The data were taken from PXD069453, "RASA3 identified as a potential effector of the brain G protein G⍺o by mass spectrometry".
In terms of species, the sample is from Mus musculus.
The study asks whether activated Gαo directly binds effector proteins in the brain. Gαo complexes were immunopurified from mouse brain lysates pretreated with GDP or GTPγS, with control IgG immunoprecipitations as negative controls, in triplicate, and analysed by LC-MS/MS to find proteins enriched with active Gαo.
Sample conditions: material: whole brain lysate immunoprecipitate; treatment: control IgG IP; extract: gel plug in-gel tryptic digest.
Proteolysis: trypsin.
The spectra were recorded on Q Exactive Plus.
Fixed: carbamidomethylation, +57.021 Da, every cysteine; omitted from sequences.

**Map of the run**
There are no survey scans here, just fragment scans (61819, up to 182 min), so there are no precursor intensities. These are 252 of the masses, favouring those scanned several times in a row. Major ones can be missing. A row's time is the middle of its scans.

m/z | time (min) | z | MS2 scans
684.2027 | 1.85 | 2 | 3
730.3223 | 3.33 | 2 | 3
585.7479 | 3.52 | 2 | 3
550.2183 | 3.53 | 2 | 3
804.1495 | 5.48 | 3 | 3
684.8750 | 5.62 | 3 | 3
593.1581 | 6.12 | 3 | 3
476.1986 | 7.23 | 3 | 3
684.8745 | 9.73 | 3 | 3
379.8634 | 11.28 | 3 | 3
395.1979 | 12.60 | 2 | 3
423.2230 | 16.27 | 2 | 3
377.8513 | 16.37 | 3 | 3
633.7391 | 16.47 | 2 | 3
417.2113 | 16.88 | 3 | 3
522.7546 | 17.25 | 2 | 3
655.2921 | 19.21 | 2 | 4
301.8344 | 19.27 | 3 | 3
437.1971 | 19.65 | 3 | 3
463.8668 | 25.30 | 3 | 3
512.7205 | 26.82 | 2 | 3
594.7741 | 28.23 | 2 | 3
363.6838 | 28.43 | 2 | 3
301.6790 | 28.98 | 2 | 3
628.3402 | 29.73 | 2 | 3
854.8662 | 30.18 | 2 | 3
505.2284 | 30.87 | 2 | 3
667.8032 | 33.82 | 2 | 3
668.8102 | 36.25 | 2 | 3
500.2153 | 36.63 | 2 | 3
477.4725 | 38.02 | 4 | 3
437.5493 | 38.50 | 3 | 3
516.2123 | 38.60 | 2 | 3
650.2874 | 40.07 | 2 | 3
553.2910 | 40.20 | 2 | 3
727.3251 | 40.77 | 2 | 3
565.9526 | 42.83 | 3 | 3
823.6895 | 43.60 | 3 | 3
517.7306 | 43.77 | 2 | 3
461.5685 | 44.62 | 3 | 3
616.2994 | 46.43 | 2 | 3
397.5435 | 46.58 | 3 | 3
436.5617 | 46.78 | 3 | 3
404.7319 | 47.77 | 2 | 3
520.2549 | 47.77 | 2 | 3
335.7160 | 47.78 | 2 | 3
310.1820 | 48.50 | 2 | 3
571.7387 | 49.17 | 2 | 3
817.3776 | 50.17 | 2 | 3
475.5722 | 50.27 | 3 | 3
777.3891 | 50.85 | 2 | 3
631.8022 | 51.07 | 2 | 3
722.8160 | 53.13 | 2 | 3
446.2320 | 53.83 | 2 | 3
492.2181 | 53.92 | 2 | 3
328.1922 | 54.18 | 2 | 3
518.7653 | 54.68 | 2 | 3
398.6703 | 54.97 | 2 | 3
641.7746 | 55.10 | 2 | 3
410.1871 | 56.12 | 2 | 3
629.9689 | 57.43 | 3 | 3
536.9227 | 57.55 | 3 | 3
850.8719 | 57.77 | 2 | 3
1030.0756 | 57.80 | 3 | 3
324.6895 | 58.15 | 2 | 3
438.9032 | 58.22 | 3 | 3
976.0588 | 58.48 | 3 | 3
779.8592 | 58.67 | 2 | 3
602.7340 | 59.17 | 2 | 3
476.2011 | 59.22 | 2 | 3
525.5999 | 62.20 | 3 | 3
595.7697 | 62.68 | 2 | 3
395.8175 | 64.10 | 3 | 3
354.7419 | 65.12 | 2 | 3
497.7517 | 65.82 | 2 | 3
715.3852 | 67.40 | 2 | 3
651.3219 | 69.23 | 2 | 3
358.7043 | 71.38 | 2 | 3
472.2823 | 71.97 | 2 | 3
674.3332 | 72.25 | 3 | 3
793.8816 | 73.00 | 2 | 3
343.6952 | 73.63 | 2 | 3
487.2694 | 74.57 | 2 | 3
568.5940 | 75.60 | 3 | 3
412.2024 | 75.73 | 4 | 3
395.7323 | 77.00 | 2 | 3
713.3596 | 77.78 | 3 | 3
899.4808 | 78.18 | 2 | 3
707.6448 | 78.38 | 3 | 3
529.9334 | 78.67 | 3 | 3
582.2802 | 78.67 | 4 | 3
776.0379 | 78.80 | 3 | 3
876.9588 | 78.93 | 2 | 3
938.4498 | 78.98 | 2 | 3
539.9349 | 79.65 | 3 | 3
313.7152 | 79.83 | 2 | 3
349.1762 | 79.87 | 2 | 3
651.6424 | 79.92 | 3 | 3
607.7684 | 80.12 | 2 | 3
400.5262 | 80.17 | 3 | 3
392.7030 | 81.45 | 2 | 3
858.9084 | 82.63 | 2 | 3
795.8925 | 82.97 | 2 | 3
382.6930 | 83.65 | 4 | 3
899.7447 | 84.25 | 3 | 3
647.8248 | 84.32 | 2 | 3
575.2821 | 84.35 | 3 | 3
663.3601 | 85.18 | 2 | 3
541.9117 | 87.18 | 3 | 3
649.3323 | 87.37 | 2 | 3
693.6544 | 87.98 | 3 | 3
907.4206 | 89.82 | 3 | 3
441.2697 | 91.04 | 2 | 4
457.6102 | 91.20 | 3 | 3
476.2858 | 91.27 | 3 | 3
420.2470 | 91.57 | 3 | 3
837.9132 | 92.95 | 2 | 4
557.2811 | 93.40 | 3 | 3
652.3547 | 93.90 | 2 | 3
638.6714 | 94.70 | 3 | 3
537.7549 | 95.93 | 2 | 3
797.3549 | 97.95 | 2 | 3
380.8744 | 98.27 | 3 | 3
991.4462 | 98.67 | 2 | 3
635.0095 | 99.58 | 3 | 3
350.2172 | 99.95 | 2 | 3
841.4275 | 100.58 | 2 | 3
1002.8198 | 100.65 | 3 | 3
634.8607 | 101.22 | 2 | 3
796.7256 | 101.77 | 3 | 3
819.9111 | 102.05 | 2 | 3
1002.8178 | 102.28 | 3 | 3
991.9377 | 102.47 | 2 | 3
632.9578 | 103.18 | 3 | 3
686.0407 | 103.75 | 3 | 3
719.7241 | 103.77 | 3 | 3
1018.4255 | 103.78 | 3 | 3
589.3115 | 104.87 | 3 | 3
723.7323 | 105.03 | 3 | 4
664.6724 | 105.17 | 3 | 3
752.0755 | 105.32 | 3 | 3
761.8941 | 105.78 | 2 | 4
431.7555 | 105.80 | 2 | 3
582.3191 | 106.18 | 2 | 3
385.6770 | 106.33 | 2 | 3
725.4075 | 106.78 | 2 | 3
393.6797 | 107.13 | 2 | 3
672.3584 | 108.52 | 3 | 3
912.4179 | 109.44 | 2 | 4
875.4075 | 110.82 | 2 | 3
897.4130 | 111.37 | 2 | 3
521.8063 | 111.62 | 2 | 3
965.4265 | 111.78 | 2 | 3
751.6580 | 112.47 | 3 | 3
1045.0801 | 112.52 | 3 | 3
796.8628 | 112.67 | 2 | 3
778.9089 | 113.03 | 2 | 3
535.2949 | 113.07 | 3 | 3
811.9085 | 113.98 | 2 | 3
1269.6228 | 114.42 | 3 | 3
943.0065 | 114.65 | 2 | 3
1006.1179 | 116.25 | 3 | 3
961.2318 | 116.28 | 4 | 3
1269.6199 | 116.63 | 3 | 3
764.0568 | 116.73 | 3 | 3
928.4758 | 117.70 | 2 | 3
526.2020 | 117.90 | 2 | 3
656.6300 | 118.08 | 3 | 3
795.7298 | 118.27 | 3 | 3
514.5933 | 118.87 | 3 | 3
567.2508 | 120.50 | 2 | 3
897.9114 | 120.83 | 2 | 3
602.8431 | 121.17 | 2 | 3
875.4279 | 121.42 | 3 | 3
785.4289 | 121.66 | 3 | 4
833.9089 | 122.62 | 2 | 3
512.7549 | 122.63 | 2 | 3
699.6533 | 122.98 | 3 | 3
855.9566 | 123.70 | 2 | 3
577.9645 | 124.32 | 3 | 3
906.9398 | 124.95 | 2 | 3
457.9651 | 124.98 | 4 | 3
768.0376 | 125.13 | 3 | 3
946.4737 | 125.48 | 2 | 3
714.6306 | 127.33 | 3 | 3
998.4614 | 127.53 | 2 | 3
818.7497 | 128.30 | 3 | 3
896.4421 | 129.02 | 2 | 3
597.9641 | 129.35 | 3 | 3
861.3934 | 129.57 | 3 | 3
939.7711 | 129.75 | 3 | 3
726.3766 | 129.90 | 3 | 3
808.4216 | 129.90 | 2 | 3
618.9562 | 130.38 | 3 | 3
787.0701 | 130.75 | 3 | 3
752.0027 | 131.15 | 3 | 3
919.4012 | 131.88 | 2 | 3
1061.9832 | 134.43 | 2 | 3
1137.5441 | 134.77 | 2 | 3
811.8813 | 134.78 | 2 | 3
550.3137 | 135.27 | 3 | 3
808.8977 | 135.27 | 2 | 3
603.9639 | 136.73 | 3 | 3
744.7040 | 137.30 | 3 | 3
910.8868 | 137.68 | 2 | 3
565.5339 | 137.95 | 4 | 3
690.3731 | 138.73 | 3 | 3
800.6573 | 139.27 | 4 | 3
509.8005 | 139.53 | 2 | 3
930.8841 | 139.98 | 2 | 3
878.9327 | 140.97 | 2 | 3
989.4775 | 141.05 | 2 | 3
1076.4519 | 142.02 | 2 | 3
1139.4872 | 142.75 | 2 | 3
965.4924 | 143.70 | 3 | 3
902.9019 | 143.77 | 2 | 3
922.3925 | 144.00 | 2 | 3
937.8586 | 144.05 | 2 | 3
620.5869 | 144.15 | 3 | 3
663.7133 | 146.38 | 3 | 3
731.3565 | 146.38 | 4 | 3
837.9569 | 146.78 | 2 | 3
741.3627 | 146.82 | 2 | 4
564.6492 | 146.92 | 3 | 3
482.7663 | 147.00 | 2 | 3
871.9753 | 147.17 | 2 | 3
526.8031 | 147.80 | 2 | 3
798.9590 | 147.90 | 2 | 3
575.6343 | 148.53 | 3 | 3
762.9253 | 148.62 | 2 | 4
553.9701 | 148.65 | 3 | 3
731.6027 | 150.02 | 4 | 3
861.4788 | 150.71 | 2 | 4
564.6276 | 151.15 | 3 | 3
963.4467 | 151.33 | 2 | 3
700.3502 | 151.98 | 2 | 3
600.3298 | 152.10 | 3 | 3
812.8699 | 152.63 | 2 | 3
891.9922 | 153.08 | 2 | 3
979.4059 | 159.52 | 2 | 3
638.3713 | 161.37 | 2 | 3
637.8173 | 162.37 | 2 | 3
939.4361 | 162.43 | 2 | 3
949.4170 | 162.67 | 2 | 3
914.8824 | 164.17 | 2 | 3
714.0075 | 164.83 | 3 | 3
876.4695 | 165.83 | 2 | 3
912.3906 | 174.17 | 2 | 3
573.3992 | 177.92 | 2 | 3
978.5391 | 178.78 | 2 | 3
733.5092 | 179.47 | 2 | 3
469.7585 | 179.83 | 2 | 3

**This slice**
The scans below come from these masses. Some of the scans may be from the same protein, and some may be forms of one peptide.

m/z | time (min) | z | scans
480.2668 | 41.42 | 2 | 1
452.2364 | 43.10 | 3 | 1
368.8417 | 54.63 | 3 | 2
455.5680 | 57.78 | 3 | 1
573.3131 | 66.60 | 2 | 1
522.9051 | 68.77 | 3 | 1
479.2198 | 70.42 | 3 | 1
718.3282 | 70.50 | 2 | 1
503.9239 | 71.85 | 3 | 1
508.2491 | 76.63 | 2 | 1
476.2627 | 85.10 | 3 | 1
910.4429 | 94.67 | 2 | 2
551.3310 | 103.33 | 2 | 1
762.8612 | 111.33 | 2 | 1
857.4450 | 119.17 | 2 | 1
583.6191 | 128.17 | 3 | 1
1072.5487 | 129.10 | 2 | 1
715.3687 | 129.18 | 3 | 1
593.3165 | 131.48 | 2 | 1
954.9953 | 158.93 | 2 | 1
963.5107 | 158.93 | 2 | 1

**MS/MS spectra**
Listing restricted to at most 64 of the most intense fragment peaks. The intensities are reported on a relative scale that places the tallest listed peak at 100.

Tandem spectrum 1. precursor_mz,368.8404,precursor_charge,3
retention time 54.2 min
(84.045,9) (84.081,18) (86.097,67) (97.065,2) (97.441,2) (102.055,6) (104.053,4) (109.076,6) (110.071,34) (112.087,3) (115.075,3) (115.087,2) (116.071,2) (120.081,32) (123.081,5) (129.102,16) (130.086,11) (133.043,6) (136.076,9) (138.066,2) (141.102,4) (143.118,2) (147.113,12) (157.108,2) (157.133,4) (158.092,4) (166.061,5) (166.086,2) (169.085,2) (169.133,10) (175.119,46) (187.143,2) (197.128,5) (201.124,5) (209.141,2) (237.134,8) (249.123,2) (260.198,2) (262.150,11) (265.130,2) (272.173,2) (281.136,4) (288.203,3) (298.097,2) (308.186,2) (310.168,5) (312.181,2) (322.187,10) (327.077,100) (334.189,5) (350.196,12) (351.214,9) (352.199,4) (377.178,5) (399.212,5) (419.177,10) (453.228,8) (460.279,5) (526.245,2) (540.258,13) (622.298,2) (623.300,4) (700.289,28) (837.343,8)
Peptide call: APVHCSMFR
Estimated probability: 99%
Source protein: E3 ubiquitin-protein ligase HERC2 (Herc2, Q4U2R1)
Fragment matches:
| m/z | ion |
|---|---|
| 175.119 | y1 |
| 110.071 | imm. H |
| 120.081 | imm. F |
| 700.289 | y5 |
| 540.258 | y4 |
| 322.187 | y2 |
| 419.177 | y6²⁺ |
| 837.343 | y6 |
| 453.228 | y3 |
| 133.043 | imm. C(cam) |
| 334.189 | int PVH |
| 141.102 | a2 |
| 158.092 | y1-NH3 |
| 104.053 | imm. M |
| 112.087 | imm. R-NH3 |
| 157.108 | y1-H2O |

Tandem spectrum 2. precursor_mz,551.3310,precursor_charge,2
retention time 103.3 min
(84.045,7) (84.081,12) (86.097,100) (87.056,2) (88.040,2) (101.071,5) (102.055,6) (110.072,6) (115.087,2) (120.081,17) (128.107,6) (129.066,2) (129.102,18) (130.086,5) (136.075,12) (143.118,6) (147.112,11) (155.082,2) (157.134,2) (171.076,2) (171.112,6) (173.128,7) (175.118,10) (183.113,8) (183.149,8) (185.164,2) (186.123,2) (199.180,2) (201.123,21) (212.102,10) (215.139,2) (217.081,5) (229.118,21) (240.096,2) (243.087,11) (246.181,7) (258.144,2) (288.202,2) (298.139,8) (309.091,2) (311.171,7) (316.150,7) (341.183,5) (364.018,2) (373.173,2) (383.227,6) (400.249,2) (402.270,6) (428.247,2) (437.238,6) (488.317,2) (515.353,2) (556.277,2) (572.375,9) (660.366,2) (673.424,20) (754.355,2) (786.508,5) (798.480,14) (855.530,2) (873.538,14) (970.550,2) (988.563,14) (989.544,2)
Peptide call: IDSLTGLGVVK
Estimated probability: 99%
Source protein: E3 ubiquitin-protein ligase HERC2 (Herc2, Q4U2R1)
Fragment matches:
| m/z | ion |
|---|---|
| 86.097 | imm. L/I |
| 229.118 | b2 |
| 201.123 | a2 |
| 673.424 | y7 |
| 129.102 | y1-H2O |
| 873.538 | y9 |
| 988.563 | y10 |
| 84.081 | imm. K-NH3 |
| 147.112 | y1 |
| 572.375 | y6 |
| 298.139 | b3-H2O |
| 316.150 | b3 |
| 246.181 | y2 |
| 143.118 | int GL-CO |
| 171.112 | int GL |
| 402.270 | y4 |
| 130.086 | y1-NH3 |
| 786.508 | y8 |
| 215.139 | int LT |
| 88.040 | imm. D |
| 970.550 | y10-H2O |
| 855.530 | y9-H2O |
| 515.353 | y5 |

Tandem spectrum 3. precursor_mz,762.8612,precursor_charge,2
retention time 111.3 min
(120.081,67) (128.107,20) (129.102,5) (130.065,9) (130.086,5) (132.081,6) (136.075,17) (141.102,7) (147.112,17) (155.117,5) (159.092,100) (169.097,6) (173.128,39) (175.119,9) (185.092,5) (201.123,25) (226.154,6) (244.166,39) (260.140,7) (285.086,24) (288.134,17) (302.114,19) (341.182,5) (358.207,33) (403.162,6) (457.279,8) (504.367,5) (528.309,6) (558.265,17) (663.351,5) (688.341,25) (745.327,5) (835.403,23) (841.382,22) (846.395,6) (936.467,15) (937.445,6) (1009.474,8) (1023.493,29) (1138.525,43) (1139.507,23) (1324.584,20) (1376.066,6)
Peptide call: VTWDSTFCAVNPK
Estimated probability: 99%
Source protein: Coronin-1B (Coro1b, Q9WUM3)
Fragment matches:
| m/z | ion |
|---|---|
| 159.092 | imm. W |
| 120.081 | imm. F |
| 1138.525 | y10 |
| 173.128 | a2 |
| 244.166 | y2 |
| 358.207 | y3 |
| 1023.493 | y9 |
| 201.123 | b2 |
| 688.341 | y6 |
| 835.403 | y7 |
| 1324.584 | y11 |
| 302.114 | int WD |
| 147.112 | y1 |
| 288.134 | int TW |
| 936.467 | y8 |
| 457.279 | y4 |
| 260.140 | int TW-CO |
| 528.309 | y5 |
| 403.162 | int TWD |
| 226.154 | y2-H2O |
| 129.102 | y1-H2O |
| 341.182 | y3-NH3 |
| 130.086 | y1-NH3 |

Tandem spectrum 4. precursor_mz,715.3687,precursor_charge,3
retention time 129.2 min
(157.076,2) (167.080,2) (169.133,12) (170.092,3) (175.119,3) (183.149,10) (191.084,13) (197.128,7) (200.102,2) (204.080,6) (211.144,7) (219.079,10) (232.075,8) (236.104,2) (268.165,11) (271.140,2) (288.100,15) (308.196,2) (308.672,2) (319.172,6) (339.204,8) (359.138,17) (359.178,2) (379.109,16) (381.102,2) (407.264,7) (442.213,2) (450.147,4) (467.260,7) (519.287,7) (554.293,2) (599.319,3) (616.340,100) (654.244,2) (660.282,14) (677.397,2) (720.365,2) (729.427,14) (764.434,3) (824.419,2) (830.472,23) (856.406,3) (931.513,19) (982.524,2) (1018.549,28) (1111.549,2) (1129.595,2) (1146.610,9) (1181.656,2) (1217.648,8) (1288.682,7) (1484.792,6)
Peptide call: SMCAPLPVAAQSTTLPSLSGR
Estimated probability: 99%
Source protein: Leucine-rich repeat-containing protein 7 (Lrrc7, Q80TE7)
Fragment matches:
| m/z | ion |
|---|---|
| 616.340 | y6 |
| 1018.549 | y10 |
| 830.472 | y8 |
| 931.513 | y9 |
| 379.109 | b3 |
| 729.427 | y7 |
| 660.282 | b6 |
| 191.084 | a2 |
| 169.133 | int PV-CO |
| 268.165 | int PVA |
| 183.149 | int PL-CO |
| 219.079 | b2 |
| 1146.610 | y11 |
| 1217.648 | y12 |
| 232.075 | int CA |
| 339.204 | int PVAA |
| 211.144 | int PL |
| 197.128 | int PV |
| 467.260 | int PVAAQ |
| 1288.682 | y13 |
| 519.287 | y5 |
| 407.264 | int PLPV |
| 319.172 | y3 |
| 1484.792 | y15 |
| 204.080 | int CA-CO |
| 450.147 | b4 |
| 856.406 | b8 |
| 175.119 | y1 |
| 599.319 | y6-NH3 |
| 308.672 | y6²⁺ |
| 554.293 | int PVAAQS |
| 271.140 | int AAQ |
| 442.213 | int CAPL |
| 308.196 | int PLP |
| 200.102 | int AQ |

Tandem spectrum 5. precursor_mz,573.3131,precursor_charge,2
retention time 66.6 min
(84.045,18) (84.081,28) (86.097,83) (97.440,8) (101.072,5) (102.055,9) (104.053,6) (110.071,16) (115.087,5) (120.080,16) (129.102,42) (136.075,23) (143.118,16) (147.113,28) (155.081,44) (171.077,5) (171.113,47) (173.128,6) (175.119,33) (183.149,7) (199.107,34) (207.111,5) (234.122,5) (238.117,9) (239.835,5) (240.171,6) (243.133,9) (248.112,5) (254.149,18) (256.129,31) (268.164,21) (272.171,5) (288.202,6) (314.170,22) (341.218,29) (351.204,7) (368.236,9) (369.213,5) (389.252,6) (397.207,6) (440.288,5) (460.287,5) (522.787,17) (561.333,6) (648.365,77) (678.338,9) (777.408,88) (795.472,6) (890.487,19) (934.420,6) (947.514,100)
Peptide call: TPGLESTATIR
Estimated probability: 99%
Source protein: E3 ubiquitin-protein ligase HERC2 (Herc2, Q4U2R1)
Fragment matches:
| m/z | ion |
|---|---|
| 947.514 | y9 |
| 777.408 | y7 |
| 86.097 | imm. L/I |
| 648.365 | y6 |
| 171.113 | a2 |
| 155.081 | int PG |
| 199.107 | b2 |
| 175.119 | y1 |
| 256.129 | b3 |
| 341.218 | a4 |
| 268.164 | int PGL |
| 890.487 | y8 |
| 84.045 | imm. E-H2O |
| 522.787 | y10²⁺ |
| 102.055 | imm. E |
| 243.133 | int LE |
| 238.117 | b3-H2O |
| 351.204 | b4-H2O |
| 288.202 | y2 |
| 561.333 | y5 |
| 389.252 | y3 |
| 397.207 | int PGLE |
| 369.213 | b4 |
| 460.287 | y4 |

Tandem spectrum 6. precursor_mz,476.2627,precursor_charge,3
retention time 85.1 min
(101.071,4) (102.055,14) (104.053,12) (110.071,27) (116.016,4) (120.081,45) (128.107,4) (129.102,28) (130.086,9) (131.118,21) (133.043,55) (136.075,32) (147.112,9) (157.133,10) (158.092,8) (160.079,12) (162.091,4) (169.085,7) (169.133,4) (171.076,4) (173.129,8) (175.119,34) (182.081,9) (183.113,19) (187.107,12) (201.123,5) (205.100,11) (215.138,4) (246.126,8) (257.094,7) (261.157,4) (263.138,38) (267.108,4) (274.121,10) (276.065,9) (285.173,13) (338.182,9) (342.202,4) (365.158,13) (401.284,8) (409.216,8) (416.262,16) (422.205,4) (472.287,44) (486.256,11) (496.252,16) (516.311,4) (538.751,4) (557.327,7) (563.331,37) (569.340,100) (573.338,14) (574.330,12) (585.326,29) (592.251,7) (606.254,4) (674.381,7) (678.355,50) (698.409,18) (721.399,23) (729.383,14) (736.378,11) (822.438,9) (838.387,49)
Peptide call: DKELVICPPVTR
Estimated probability: 99%
Source protein: WD repeat-containing protein 7 (Wdr7, Q920I9)
Fragment matches:
| m/z | ion |
|---|---|
| 569.340 | y5 |
| 133.043 | imm. C(cam) |
| 472.287 | y4 |
| 175.119 | y1 |
| 585.326 | b5 |
| 698.409 | b6 |
| 102.055 | imm. E |
| 285.173 | y5²⁺ |
| 486.256 | b4 |
| 158.092 | y1-NH3 |
| 557.327 | a5 |
| 342.202 | int ELV |
Likely co-fragmented peptide: KTSCEFTGDILR/3 at m/z 476.24, with y3 401.284, y4 516.311, y5 573.338, b5 606.254, y6 674.381

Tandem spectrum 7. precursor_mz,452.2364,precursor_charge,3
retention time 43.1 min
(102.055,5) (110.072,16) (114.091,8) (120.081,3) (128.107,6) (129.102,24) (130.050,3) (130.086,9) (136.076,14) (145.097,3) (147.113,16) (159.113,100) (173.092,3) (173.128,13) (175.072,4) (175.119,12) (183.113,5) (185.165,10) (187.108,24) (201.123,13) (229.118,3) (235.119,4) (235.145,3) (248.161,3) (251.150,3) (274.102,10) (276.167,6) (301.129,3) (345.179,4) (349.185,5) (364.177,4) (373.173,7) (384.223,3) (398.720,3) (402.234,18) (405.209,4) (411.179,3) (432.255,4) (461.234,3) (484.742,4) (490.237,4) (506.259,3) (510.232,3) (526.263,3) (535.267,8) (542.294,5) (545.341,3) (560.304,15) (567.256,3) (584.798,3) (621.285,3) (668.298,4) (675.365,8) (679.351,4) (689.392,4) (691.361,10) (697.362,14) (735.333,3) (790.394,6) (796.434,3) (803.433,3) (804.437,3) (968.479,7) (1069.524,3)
Peptide call: SVVTGDVHGTPGTK
Estimated probability: 99%
Source protein: E3 ubiquitin-protein ligase HERC2 (Herc2, Q4U2R1)
Fragment matches:
| m/z | ion |
|---|---|
| 159.113 | a2 |
| 129.102 | y1-H2O |
| 187.108 | b2 |
| 402.234 | y4 |
| 147.113 | y1 |
| 110.072 | imm. H |
| 560.304 | y6 |
| 697.362 | y7 |
| 201.123 | int VT |
| 173.128 | int VT-CO |
| 274.102 | int TGD |
| 130.086 | y1-NH3 |
| 535.267 | y11²⁺ |
| 968.479 | y10 |
| 373.173 | int VTGD |
| 349.185 | y7²⁺ |
| 542.294 | y6-H2O |
| 183.113 | int VT-H2O |
| 679.351 | y7-H2O |
| 484.742 | y10²⁺ |
| 584.798 | y12²⁺ |
| 398.720 | y8²⁺ |
| 796.434 | y8 |
| 1069.524 | y11 |
| 526.263 | y11-H2O²⁺ |
| 384.223 | y4-H2O |
| 248.161 | y2 |

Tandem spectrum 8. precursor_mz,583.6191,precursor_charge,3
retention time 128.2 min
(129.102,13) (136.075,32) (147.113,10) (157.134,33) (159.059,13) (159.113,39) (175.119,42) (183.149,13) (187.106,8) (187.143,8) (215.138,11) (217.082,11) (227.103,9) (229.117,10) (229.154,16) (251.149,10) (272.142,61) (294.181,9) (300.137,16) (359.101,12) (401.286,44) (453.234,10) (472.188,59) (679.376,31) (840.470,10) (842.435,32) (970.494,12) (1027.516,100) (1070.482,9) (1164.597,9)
Peptide call: (+26)-ICGDIHGQYYDLLR
Estimated probability: 90%
Source protein: Serine/threonine-protein phosphatase PP1-alpha catalytic subunit (Ppp1ca, P62137) (or a close relative)
Fragment matches:
| m/z | ion |
|---|---|
| 1027.516 | y8 |
| 272.142 | a2 |
| 472.188 | b4 |
| 401.286 | y3 |
| 175.119 | y1 |
| 842.435 | y6 |
| 136.075 | imm. Y |
| 679.376 | y5 |
| 300.137 | b2 |
| 970.494 | y7 |
| 251.149 | int IH |
| 229.117 | int DI |
| 1070.482 | b9 |
| 1164.597 | y9 |

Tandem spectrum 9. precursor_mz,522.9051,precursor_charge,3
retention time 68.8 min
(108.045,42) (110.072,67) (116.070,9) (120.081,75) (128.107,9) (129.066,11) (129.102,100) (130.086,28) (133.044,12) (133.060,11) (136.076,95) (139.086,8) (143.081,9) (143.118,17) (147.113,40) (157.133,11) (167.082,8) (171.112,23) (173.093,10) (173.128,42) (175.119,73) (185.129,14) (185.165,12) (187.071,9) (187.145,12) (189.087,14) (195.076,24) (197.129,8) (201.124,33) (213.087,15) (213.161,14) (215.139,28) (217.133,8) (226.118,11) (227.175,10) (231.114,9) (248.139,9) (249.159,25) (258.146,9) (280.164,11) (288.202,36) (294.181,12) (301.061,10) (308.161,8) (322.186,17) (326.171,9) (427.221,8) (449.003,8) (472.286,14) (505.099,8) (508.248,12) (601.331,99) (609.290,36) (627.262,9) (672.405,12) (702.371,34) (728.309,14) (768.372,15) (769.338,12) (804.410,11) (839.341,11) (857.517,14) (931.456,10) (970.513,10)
Peptide call: no peptide assigned

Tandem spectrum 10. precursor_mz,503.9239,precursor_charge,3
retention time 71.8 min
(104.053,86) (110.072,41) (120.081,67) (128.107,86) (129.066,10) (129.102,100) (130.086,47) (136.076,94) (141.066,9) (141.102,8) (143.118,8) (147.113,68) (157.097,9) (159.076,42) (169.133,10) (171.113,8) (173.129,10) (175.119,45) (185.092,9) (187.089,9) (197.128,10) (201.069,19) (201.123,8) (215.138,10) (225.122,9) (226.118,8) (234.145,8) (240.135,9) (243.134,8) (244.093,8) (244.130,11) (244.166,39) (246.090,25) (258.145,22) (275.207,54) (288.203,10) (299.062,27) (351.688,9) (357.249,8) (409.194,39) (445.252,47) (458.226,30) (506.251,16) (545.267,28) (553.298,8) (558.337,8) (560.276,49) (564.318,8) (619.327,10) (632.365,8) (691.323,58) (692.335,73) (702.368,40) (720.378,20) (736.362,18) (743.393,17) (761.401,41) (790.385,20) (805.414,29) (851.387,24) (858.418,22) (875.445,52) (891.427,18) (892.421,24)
Peptide call: RHDPLTVMDGVNR
Estimated probability: 99%
Source protein: E3 ubiquitin-protein ligase HERC2 (Herc2, Q4U2R1)
Fragment matches:
| m/z | ion |
|---|---|
| 104.053 | imm. M |
| 691.323 | y6 |
| 560.276 | y5 |
| 445.252 | y4 |
| 175.119 | y1 |
| 110.072 | imm. H |
| 702.368 | b6-H2O |
| 409.194 | b3 |
| 720.378 | b6 |
| 790.385 | y7 |
| 891.427 | y8 |
| 506.251 | b4 |
| 619.327 | b5 |
| 351.688 | b6-H2O²⁺ |

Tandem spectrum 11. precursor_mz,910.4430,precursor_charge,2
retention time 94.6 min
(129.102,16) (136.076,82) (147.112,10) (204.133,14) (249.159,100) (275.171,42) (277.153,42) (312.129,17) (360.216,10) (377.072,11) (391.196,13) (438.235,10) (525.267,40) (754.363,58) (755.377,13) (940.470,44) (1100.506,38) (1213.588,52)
Peptide call: YINSQLCSVTQSYAGK picked at isotope +1
Estimated probability: 99%
Source protein: E3 ubiquitin-protein ligase HERC2 (Herc2, Q4U2R1)
Fragment matches:
| m/z | ion |
|---|---|
| 249.159 | a2 |
| 136.076 | imm. Y |
| 754.363 | y7 |
| 1213.588 | y11 |
| 940.470 | y9 |
| 277.153 | b2 |
| 275.171 | y3 |
| 525.267 | y5 |
| 1100.506 | y10 |
| 129.102 | y1-H2O |
| 204.133 | y2 |
| 391.196 | b3 |
| 147.112 | y1 |
| 438.235 | y4 |

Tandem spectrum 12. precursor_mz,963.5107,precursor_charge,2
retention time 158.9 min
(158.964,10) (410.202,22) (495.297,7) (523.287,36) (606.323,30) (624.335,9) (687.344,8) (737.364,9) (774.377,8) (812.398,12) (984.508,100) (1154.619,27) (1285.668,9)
Peptide call: QLANITMGLPLSPAADSAR
Estimated probability: 90%
Source protein: WD repeat-containing protein 7 (Wdr7, Q920I9)
Fragment matches:
| m/z | ion |
|---|---|
| 984.508 | y10 |
| 523.287 | b5-NH3 |
| 1154.619 | y12 |
| 410.202 | b4-NH3 |
| 812.398 | b8-NH3 |
| 1285.668 | y13 |
| 624.335 | b6-NH3 |
| 774.377 | y8 |
| 687.344 | y7 |

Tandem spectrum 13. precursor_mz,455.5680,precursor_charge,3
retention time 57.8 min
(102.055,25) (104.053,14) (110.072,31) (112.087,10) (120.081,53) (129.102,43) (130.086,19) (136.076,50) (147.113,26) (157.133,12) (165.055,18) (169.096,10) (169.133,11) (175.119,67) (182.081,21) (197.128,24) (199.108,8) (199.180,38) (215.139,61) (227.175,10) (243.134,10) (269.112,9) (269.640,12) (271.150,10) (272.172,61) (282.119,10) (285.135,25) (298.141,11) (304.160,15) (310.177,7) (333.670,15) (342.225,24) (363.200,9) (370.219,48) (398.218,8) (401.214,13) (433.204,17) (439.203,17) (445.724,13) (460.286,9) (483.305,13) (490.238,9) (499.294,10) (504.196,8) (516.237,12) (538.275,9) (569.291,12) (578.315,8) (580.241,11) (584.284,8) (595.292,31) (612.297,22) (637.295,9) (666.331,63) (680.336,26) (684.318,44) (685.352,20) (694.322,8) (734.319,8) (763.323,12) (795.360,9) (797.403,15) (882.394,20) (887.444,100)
Peptide call: RNVLSDSRPASY
Estimated probability: 95%
Source protein: Coronin-1B (Coro1b, Q9WUM3)
Fragment matches:
| m/z | ion |
|---|---|
| 136.076 | imm. Y |
| 370.219 | b3 |
| 680.336 | y6 |
| 342.225 | a3 |
| 182.081 | y1 |
| 882.394 | y8 |
| 483.305 | b4 |
| 112.087 | imm. R-NH3 |
| 271.150 | b2 |
| 795.360 | y7 |
| 269.112 | y2 |

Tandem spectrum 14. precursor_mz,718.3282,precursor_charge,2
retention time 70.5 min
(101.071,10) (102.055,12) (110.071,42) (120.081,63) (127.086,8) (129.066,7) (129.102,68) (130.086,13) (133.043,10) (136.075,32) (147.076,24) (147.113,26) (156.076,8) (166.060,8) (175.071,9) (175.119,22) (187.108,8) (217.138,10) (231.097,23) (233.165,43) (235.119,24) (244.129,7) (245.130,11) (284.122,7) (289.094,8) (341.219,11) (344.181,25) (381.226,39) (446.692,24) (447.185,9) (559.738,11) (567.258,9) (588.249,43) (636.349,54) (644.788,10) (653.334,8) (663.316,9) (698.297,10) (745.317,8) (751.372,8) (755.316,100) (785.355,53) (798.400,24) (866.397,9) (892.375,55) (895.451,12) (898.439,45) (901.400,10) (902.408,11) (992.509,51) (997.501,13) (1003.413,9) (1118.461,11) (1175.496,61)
Peptide call: FLGPEHGMSSMSR
Estimated probability: 99%
Source protein: Leucine-rich repeat-containing protein 7 (Lrrc7, Q80TE7)
Fragment matches:
| m/z | ion |
|---|---|
| 755.316 | y7 |
| 120.081 | imm. F |
| 1175.496 | y11 |
| 892.375 | y8 |
| 588.249 | y11²⁺ |
| 233.165 | a2 |
| 110.071 | imm. H |
| 446.692 | y8²⁺ |
| 147.076 | int SS-CO |
| 175.119 | y1 |
| 102.055 | imm. E |
| 559.738 | y10²⁺ |
| 1118.461 | y10 |
| 644.788 | y12²⁺ |
| 698.297 | y6 |
| 1003.413 | y9-H2O |
| 567.258 | y5 |
| 175.071 | int SS |
| 663.316 | b6-H2O |
| 284.122 | int GPE |

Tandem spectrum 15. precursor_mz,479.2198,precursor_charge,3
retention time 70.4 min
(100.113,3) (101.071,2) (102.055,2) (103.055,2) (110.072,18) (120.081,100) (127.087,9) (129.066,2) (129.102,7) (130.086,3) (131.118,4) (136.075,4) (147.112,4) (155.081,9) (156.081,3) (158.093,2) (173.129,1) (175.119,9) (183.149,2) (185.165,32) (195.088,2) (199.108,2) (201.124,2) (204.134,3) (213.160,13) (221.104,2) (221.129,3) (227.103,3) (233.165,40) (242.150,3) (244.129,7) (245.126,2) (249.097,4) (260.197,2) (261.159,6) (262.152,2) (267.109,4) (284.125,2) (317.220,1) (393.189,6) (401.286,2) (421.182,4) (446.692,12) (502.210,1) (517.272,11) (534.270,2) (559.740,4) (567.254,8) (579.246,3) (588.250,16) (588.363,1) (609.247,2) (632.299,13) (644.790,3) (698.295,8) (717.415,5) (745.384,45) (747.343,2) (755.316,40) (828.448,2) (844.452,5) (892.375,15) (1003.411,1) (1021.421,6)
Same neutral mass as scan 14, in a different charge state and at about the same time. Recurring here: scan 14's y5, y6, y7, y8, y8²⁺, y10²⁺, y11²⁺ and y12²⁺.
Peptide call: FLGPEHGMSSMSR
Estimated probability: 99%
Source protein: Leucine-rich repeat-containing protein 7 (Lrrc7, Q80TE7)
Fragment matches:
| m/z | ion |
|---|---|
| 120.081 | imm. F |
| 755.316 | y7 |
| 233.165 | a2 |
| 110.072 | imm. H |
| 588.250 | y11²⁺ |
| 892.375 | y8 |
| 446.692 | y8²⁺ |
| 175.119 | y1 |
| 127.087 | int GP-CO |
| 155.081 | int GP |
| 567.254 | y5 |
| 698.295 | y6 |
| 261.159 | b2 |
| 1021.421 | y9 |
| 393.189 | y3 |
| 421.182 | int GPEH |
| 267.109 | int EH |
| 559.740 | y10²⁺ |
| 249.097 | int EH-H2O |
| 644.790 | y12²⁺ |
| 227.103 | int PE |
| 579.246 | y11-H2O²⁺ |
| 262.152 | y2 |
| 245.126 | y2-NH3 |
| 195.088 | int HG |
| 284.125 | int GPE |
| 158.093 | y1-NH3 |
| 199.108 | int PE-CO |
| 102.055 | imm. E |
| 1003.411 | y9-H2O |
| 502.210 | y9-H2O²⁺ |

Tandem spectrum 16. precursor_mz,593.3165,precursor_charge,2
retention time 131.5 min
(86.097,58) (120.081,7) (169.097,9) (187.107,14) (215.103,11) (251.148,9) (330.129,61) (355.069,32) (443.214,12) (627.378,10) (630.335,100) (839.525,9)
Peptide call: DVDLIPPFNR
Estimated probability: 90%
Source protein: E3 ubiquitin-protein ligase HERC2 (Herc2, Q4U2R1)
Fragment matches:
| m/z | ion |
|---|---|
| 630.335 | y5 |
| 330.129 | b3 |
| 86.097 | imm. L/I |
| 187.107 | a2 |
| 443.214 | b4 |
| 215.103 | b2 |
| 120.081 | imm. F |

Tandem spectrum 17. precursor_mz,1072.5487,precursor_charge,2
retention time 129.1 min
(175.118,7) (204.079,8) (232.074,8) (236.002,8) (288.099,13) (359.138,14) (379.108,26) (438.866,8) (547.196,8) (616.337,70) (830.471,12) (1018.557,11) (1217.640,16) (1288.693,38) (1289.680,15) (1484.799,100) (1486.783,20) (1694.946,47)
Same neutral mass as scan 4, at another charge and at about the same time. The peaks in common include scan 4's b3, y1, y6, y8, y10, y12, y13 and y15.
Peptide call: SMCAPLPVAAQSTTLPSLSGR
Estimated probability: 99%
Source protein: Leucine-rich repeat-containing protein 7 (Lrrc7, Q80TE7)
Fragment matches:
| m/z | ion |
|---|---|
| 1484.799 | y15 |
| 616.337 | y6 |
| 1694.946 | y17 |
| 1288.693 | y13 |
| 379.108 | b3 |
| 1217.640 | y12 |
| 830.471 | y8 |
| 1018.557 | y10 |
| 204.079 | int CA-CO |
| 547.196 | b5 |
| 232.074 | int CA |
| 175.118 | y1 |

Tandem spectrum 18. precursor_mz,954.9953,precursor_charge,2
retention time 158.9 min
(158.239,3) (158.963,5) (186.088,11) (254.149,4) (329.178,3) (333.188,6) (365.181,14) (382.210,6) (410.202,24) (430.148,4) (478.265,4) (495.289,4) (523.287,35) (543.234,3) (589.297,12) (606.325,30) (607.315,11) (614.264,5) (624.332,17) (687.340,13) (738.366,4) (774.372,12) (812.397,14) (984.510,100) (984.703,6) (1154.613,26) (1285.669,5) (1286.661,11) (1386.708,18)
Compared with scan 12, this peptide measures about 17.03 Da lighter. Recurring here: that scan's y7, y8, y10 and y12.
Peptide call: (pyro)-QLANITMGLPLSPAADSAR
Estimated probability: 99%
Source protein: WD repeat-containing protein 7 (Wdr7, Q920I9)
Fragment matches:
| m/z | ion |
|---|---|
| 984.510 | y10 |
| 523.287 | b5 |
| 606.325 | b6-H2O |
| 1154.613 | y12 |
| 410.202 | b4 |
| 1386.708 | y14 |
| 624.332 | b6 |
| 812.397 | b8 |
| 687.340 | y7 |
| 774.372 | y8 |
| 186.088 | int AN |
| 382.210 | a4 |
| 333.188 | y3 |
| 495.289 | a5 |

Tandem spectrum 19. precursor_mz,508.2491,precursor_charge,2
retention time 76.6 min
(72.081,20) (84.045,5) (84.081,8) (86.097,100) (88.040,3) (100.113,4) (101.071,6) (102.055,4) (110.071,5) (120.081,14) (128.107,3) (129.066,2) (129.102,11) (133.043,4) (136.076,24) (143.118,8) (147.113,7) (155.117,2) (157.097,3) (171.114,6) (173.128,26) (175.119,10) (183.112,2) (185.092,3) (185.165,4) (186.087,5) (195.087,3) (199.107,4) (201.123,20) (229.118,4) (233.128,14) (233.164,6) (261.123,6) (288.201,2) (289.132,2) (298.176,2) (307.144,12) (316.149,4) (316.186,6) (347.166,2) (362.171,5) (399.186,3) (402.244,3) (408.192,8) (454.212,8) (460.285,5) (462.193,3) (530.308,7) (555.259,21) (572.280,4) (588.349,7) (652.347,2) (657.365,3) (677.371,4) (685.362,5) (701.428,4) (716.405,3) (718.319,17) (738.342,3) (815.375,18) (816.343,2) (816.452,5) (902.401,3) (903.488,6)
Peptide call: ISPYTFCK
Estimated probability: 99%
Source protein: Guanylate cyclase soluble subunit beta-1 (Gucy1b1, O54865)
Fragment matches:
| m/z | ion |
|---|---|
| 86.097 | imm. L/I |
| 173.128 | a2 |
| 136.076 | imm. Y |
| 555.259 | y4 |
| 201.123 | b2 |
| 815.375 | y6 |
| 718.319 | y5 |
| 120.081 | imm. F |
| 233.128 | int PY-CO |
| 307.144 | y2 |
| 129.102 | y1-H2O |
| 84.081 | imm. K-NH3 |
| 454.212 | y3 |
| 408.192 | y6²⁺ |
| 147.113 | y1 |
| 261.123 | int PY |
| 362.171 | int PYT |
| 133.043 | imm. C(cam) |
| 185.092 | int SP |
| 902.401 | y7 |
| 399.186 | y6-H2O²⁺ |
| 157.097 | int SP-CO |
| 183.112 | b2-H2O |
| 298.176 | b3 |
| 289.132 | y2-H2O |
Likely co-fragmented peptide: LSDLQATLR/2 at m/z 508.79, with y1 175.119, y2 288.201, b3 316.149, y4 460.285, y5 588.349, y6 701.428, y7 816.452, y8 903.488

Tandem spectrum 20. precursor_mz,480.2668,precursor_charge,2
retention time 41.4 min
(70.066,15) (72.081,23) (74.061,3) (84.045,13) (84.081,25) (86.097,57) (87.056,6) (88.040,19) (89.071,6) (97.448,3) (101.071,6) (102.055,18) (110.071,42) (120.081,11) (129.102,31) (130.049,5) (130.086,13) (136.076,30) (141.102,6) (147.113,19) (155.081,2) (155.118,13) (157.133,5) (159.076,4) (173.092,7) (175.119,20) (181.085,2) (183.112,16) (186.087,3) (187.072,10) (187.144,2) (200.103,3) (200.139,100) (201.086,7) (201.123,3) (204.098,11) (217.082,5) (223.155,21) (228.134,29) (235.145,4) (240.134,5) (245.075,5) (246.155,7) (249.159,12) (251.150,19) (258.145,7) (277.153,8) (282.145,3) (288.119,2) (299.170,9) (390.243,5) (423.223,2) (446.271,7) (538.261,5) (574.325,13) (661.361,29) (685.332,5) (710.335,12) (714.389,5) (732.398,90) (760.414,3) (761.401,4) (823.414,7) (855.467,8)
Peptide call: NIASQTVAR
Estimated probability: 99%
Source protein: E3 ubiquitin-protein ligase HERC2 (Herc2, Q4U2R1)
Fragment matches:
| m/z | ion |
|---|---|
| 200.139 | a2 |
| 732.398 | y7 |
| 86.097 | imm. L/I |
| 228.134 | b2 |
| 661.361 | y6 |
| 72.081 | imm. V |
| 175.119 | y1 |
| 183.112 | int TV-H2O |
| 84.045 | imm. Q-NH3 |
| 574.325 | y5 |
| 299.170 | b3 |
| 246.155 | y2 |
| 446.271 | y4 |
| 101.071 | imm. Q |
| 87.056 | a1 |
| 159.076 | int AS |
| 74.061 | imm. T |
| 282.145 | b3-NH3 |
| 201.123 | int TV |

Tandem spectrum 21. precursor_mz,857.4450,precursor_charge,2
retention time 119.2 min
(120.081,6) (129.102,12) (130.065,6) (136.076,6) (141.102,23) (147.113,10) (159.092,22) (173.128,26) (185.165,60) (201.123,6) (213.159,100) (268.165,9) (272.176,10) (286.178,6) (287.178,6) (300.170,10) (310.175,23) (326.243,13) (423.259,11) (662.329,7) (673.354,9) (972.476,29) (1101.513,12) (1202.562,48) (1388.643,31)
Peptide call: VIIWTENGQSYIYK
Estimated probability: 99%
Source protein: WD repeat-containing protein 7 (Wdr7, Q920I9)
Fragment matches:
| m/z | ion |
|---|---|
| 213.159 | b2 |
| 185.165 | a2 |
| 1202.562 | y10 |
| 1388.643 | y11 |
| 972.476 | y8 |
| 310.175 | y2 |
| 159.092 | imm. W |
| 326.243 | b3 |
| 129.102 | y1-H2O |
| 1101.513 | y9 |
| 423.259 | y3 |
| 147.113 | y1 |
| 272.176 | int IW-CO |
| 300.170 | int IW |
| 673.354 | y5 |
| 136.076 | imm. Y |

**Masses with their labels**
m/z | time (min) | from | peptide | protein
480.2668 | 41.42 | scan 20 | NIASQTVAR | Herc2
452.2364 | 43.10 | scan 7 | SVVTGDVHGTPGTK | Herc2
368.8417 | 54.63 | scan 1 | APVHCSMFR | Herc2
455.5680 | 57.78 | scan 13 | RNVLSDSRPASY | Coro1b
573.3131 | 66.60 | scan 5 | TPGLESTATIR | Herc2
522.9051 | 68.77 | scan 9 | unknown | -
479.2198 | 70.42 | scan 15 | FLGPEHGMSSMSR | Lrrc7
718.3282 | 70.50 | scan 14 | FLGPEHGMSSMSR | Lrrc7
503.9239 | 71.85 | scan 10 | RHDPLTVMDGVNR | Herc2
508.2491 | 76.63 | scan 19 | ISPYTFCK | Gucy1b1
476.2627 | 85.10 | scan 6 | DKELVICPPVTR | Wdr7
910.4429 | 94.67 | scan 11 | YINSQLCSVTQSYAGK picked at isotope +1 | Herc2
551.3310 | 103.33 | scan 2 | IDSLTGLGVVK | Herc2
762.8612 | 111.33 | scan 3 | VTWDSTFCAVNPK | Coro1b
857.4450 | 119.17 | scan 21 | VIIWTENGQSYIYK | Wdr7
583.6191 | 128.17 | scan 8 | (+26)-ICGDIHGQYYDLLR | Ppp1ca (or a close relative)
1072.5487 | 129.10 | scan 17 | SMCAPLPVAAQSTTLPSLSGR | Lrrc7
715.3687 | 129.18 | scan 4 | SMCAPLPVAAQSTTLPSLSGR | Lrrc7
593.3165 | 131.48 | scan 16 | DVDLIPPFNR | Herc2
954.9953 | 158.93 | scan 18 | (pyro)-QLANITMGLPLSPAADSAR | Wdr7
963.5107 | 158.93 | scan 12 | QLANITMGLPLSPAADSAR | Wdr7

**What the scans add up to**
- Scans 1, 2, 5, 7, 10, 11, 16 and 20: 8 peptides of E3 ubiquitin-protein ligase HERC2 (Herc2, Q4U2R1). These scans cover residues 264-277, 1019-1027, 1717-1726, 2167-2182, 2949-2959, 3653-3665, 4193-4203 and 4528-4536 of its 4836 residues.
- Scans 3 and 13: 2 peptides of Coronin-1B (Coro1b, Q9WUM3). These scans cover residues 34-46 and 409-420 of its 484 residues.
- Scans 4, 14, 15 and 17: 2 peptides of Leucine-rich repeat-containing protein 7 (Lrrc7, Q80TE7). These scans cover residues 539-559 and 984-996 of its 1490 residues.
- Scans 6, 12, 18 and 21: 3 peptides of WD repeat-containing protein 7 (Wdr7, Q920I9). These scans cover residues 271-284, 320-331 and 1234-1252 of its 1489 residues.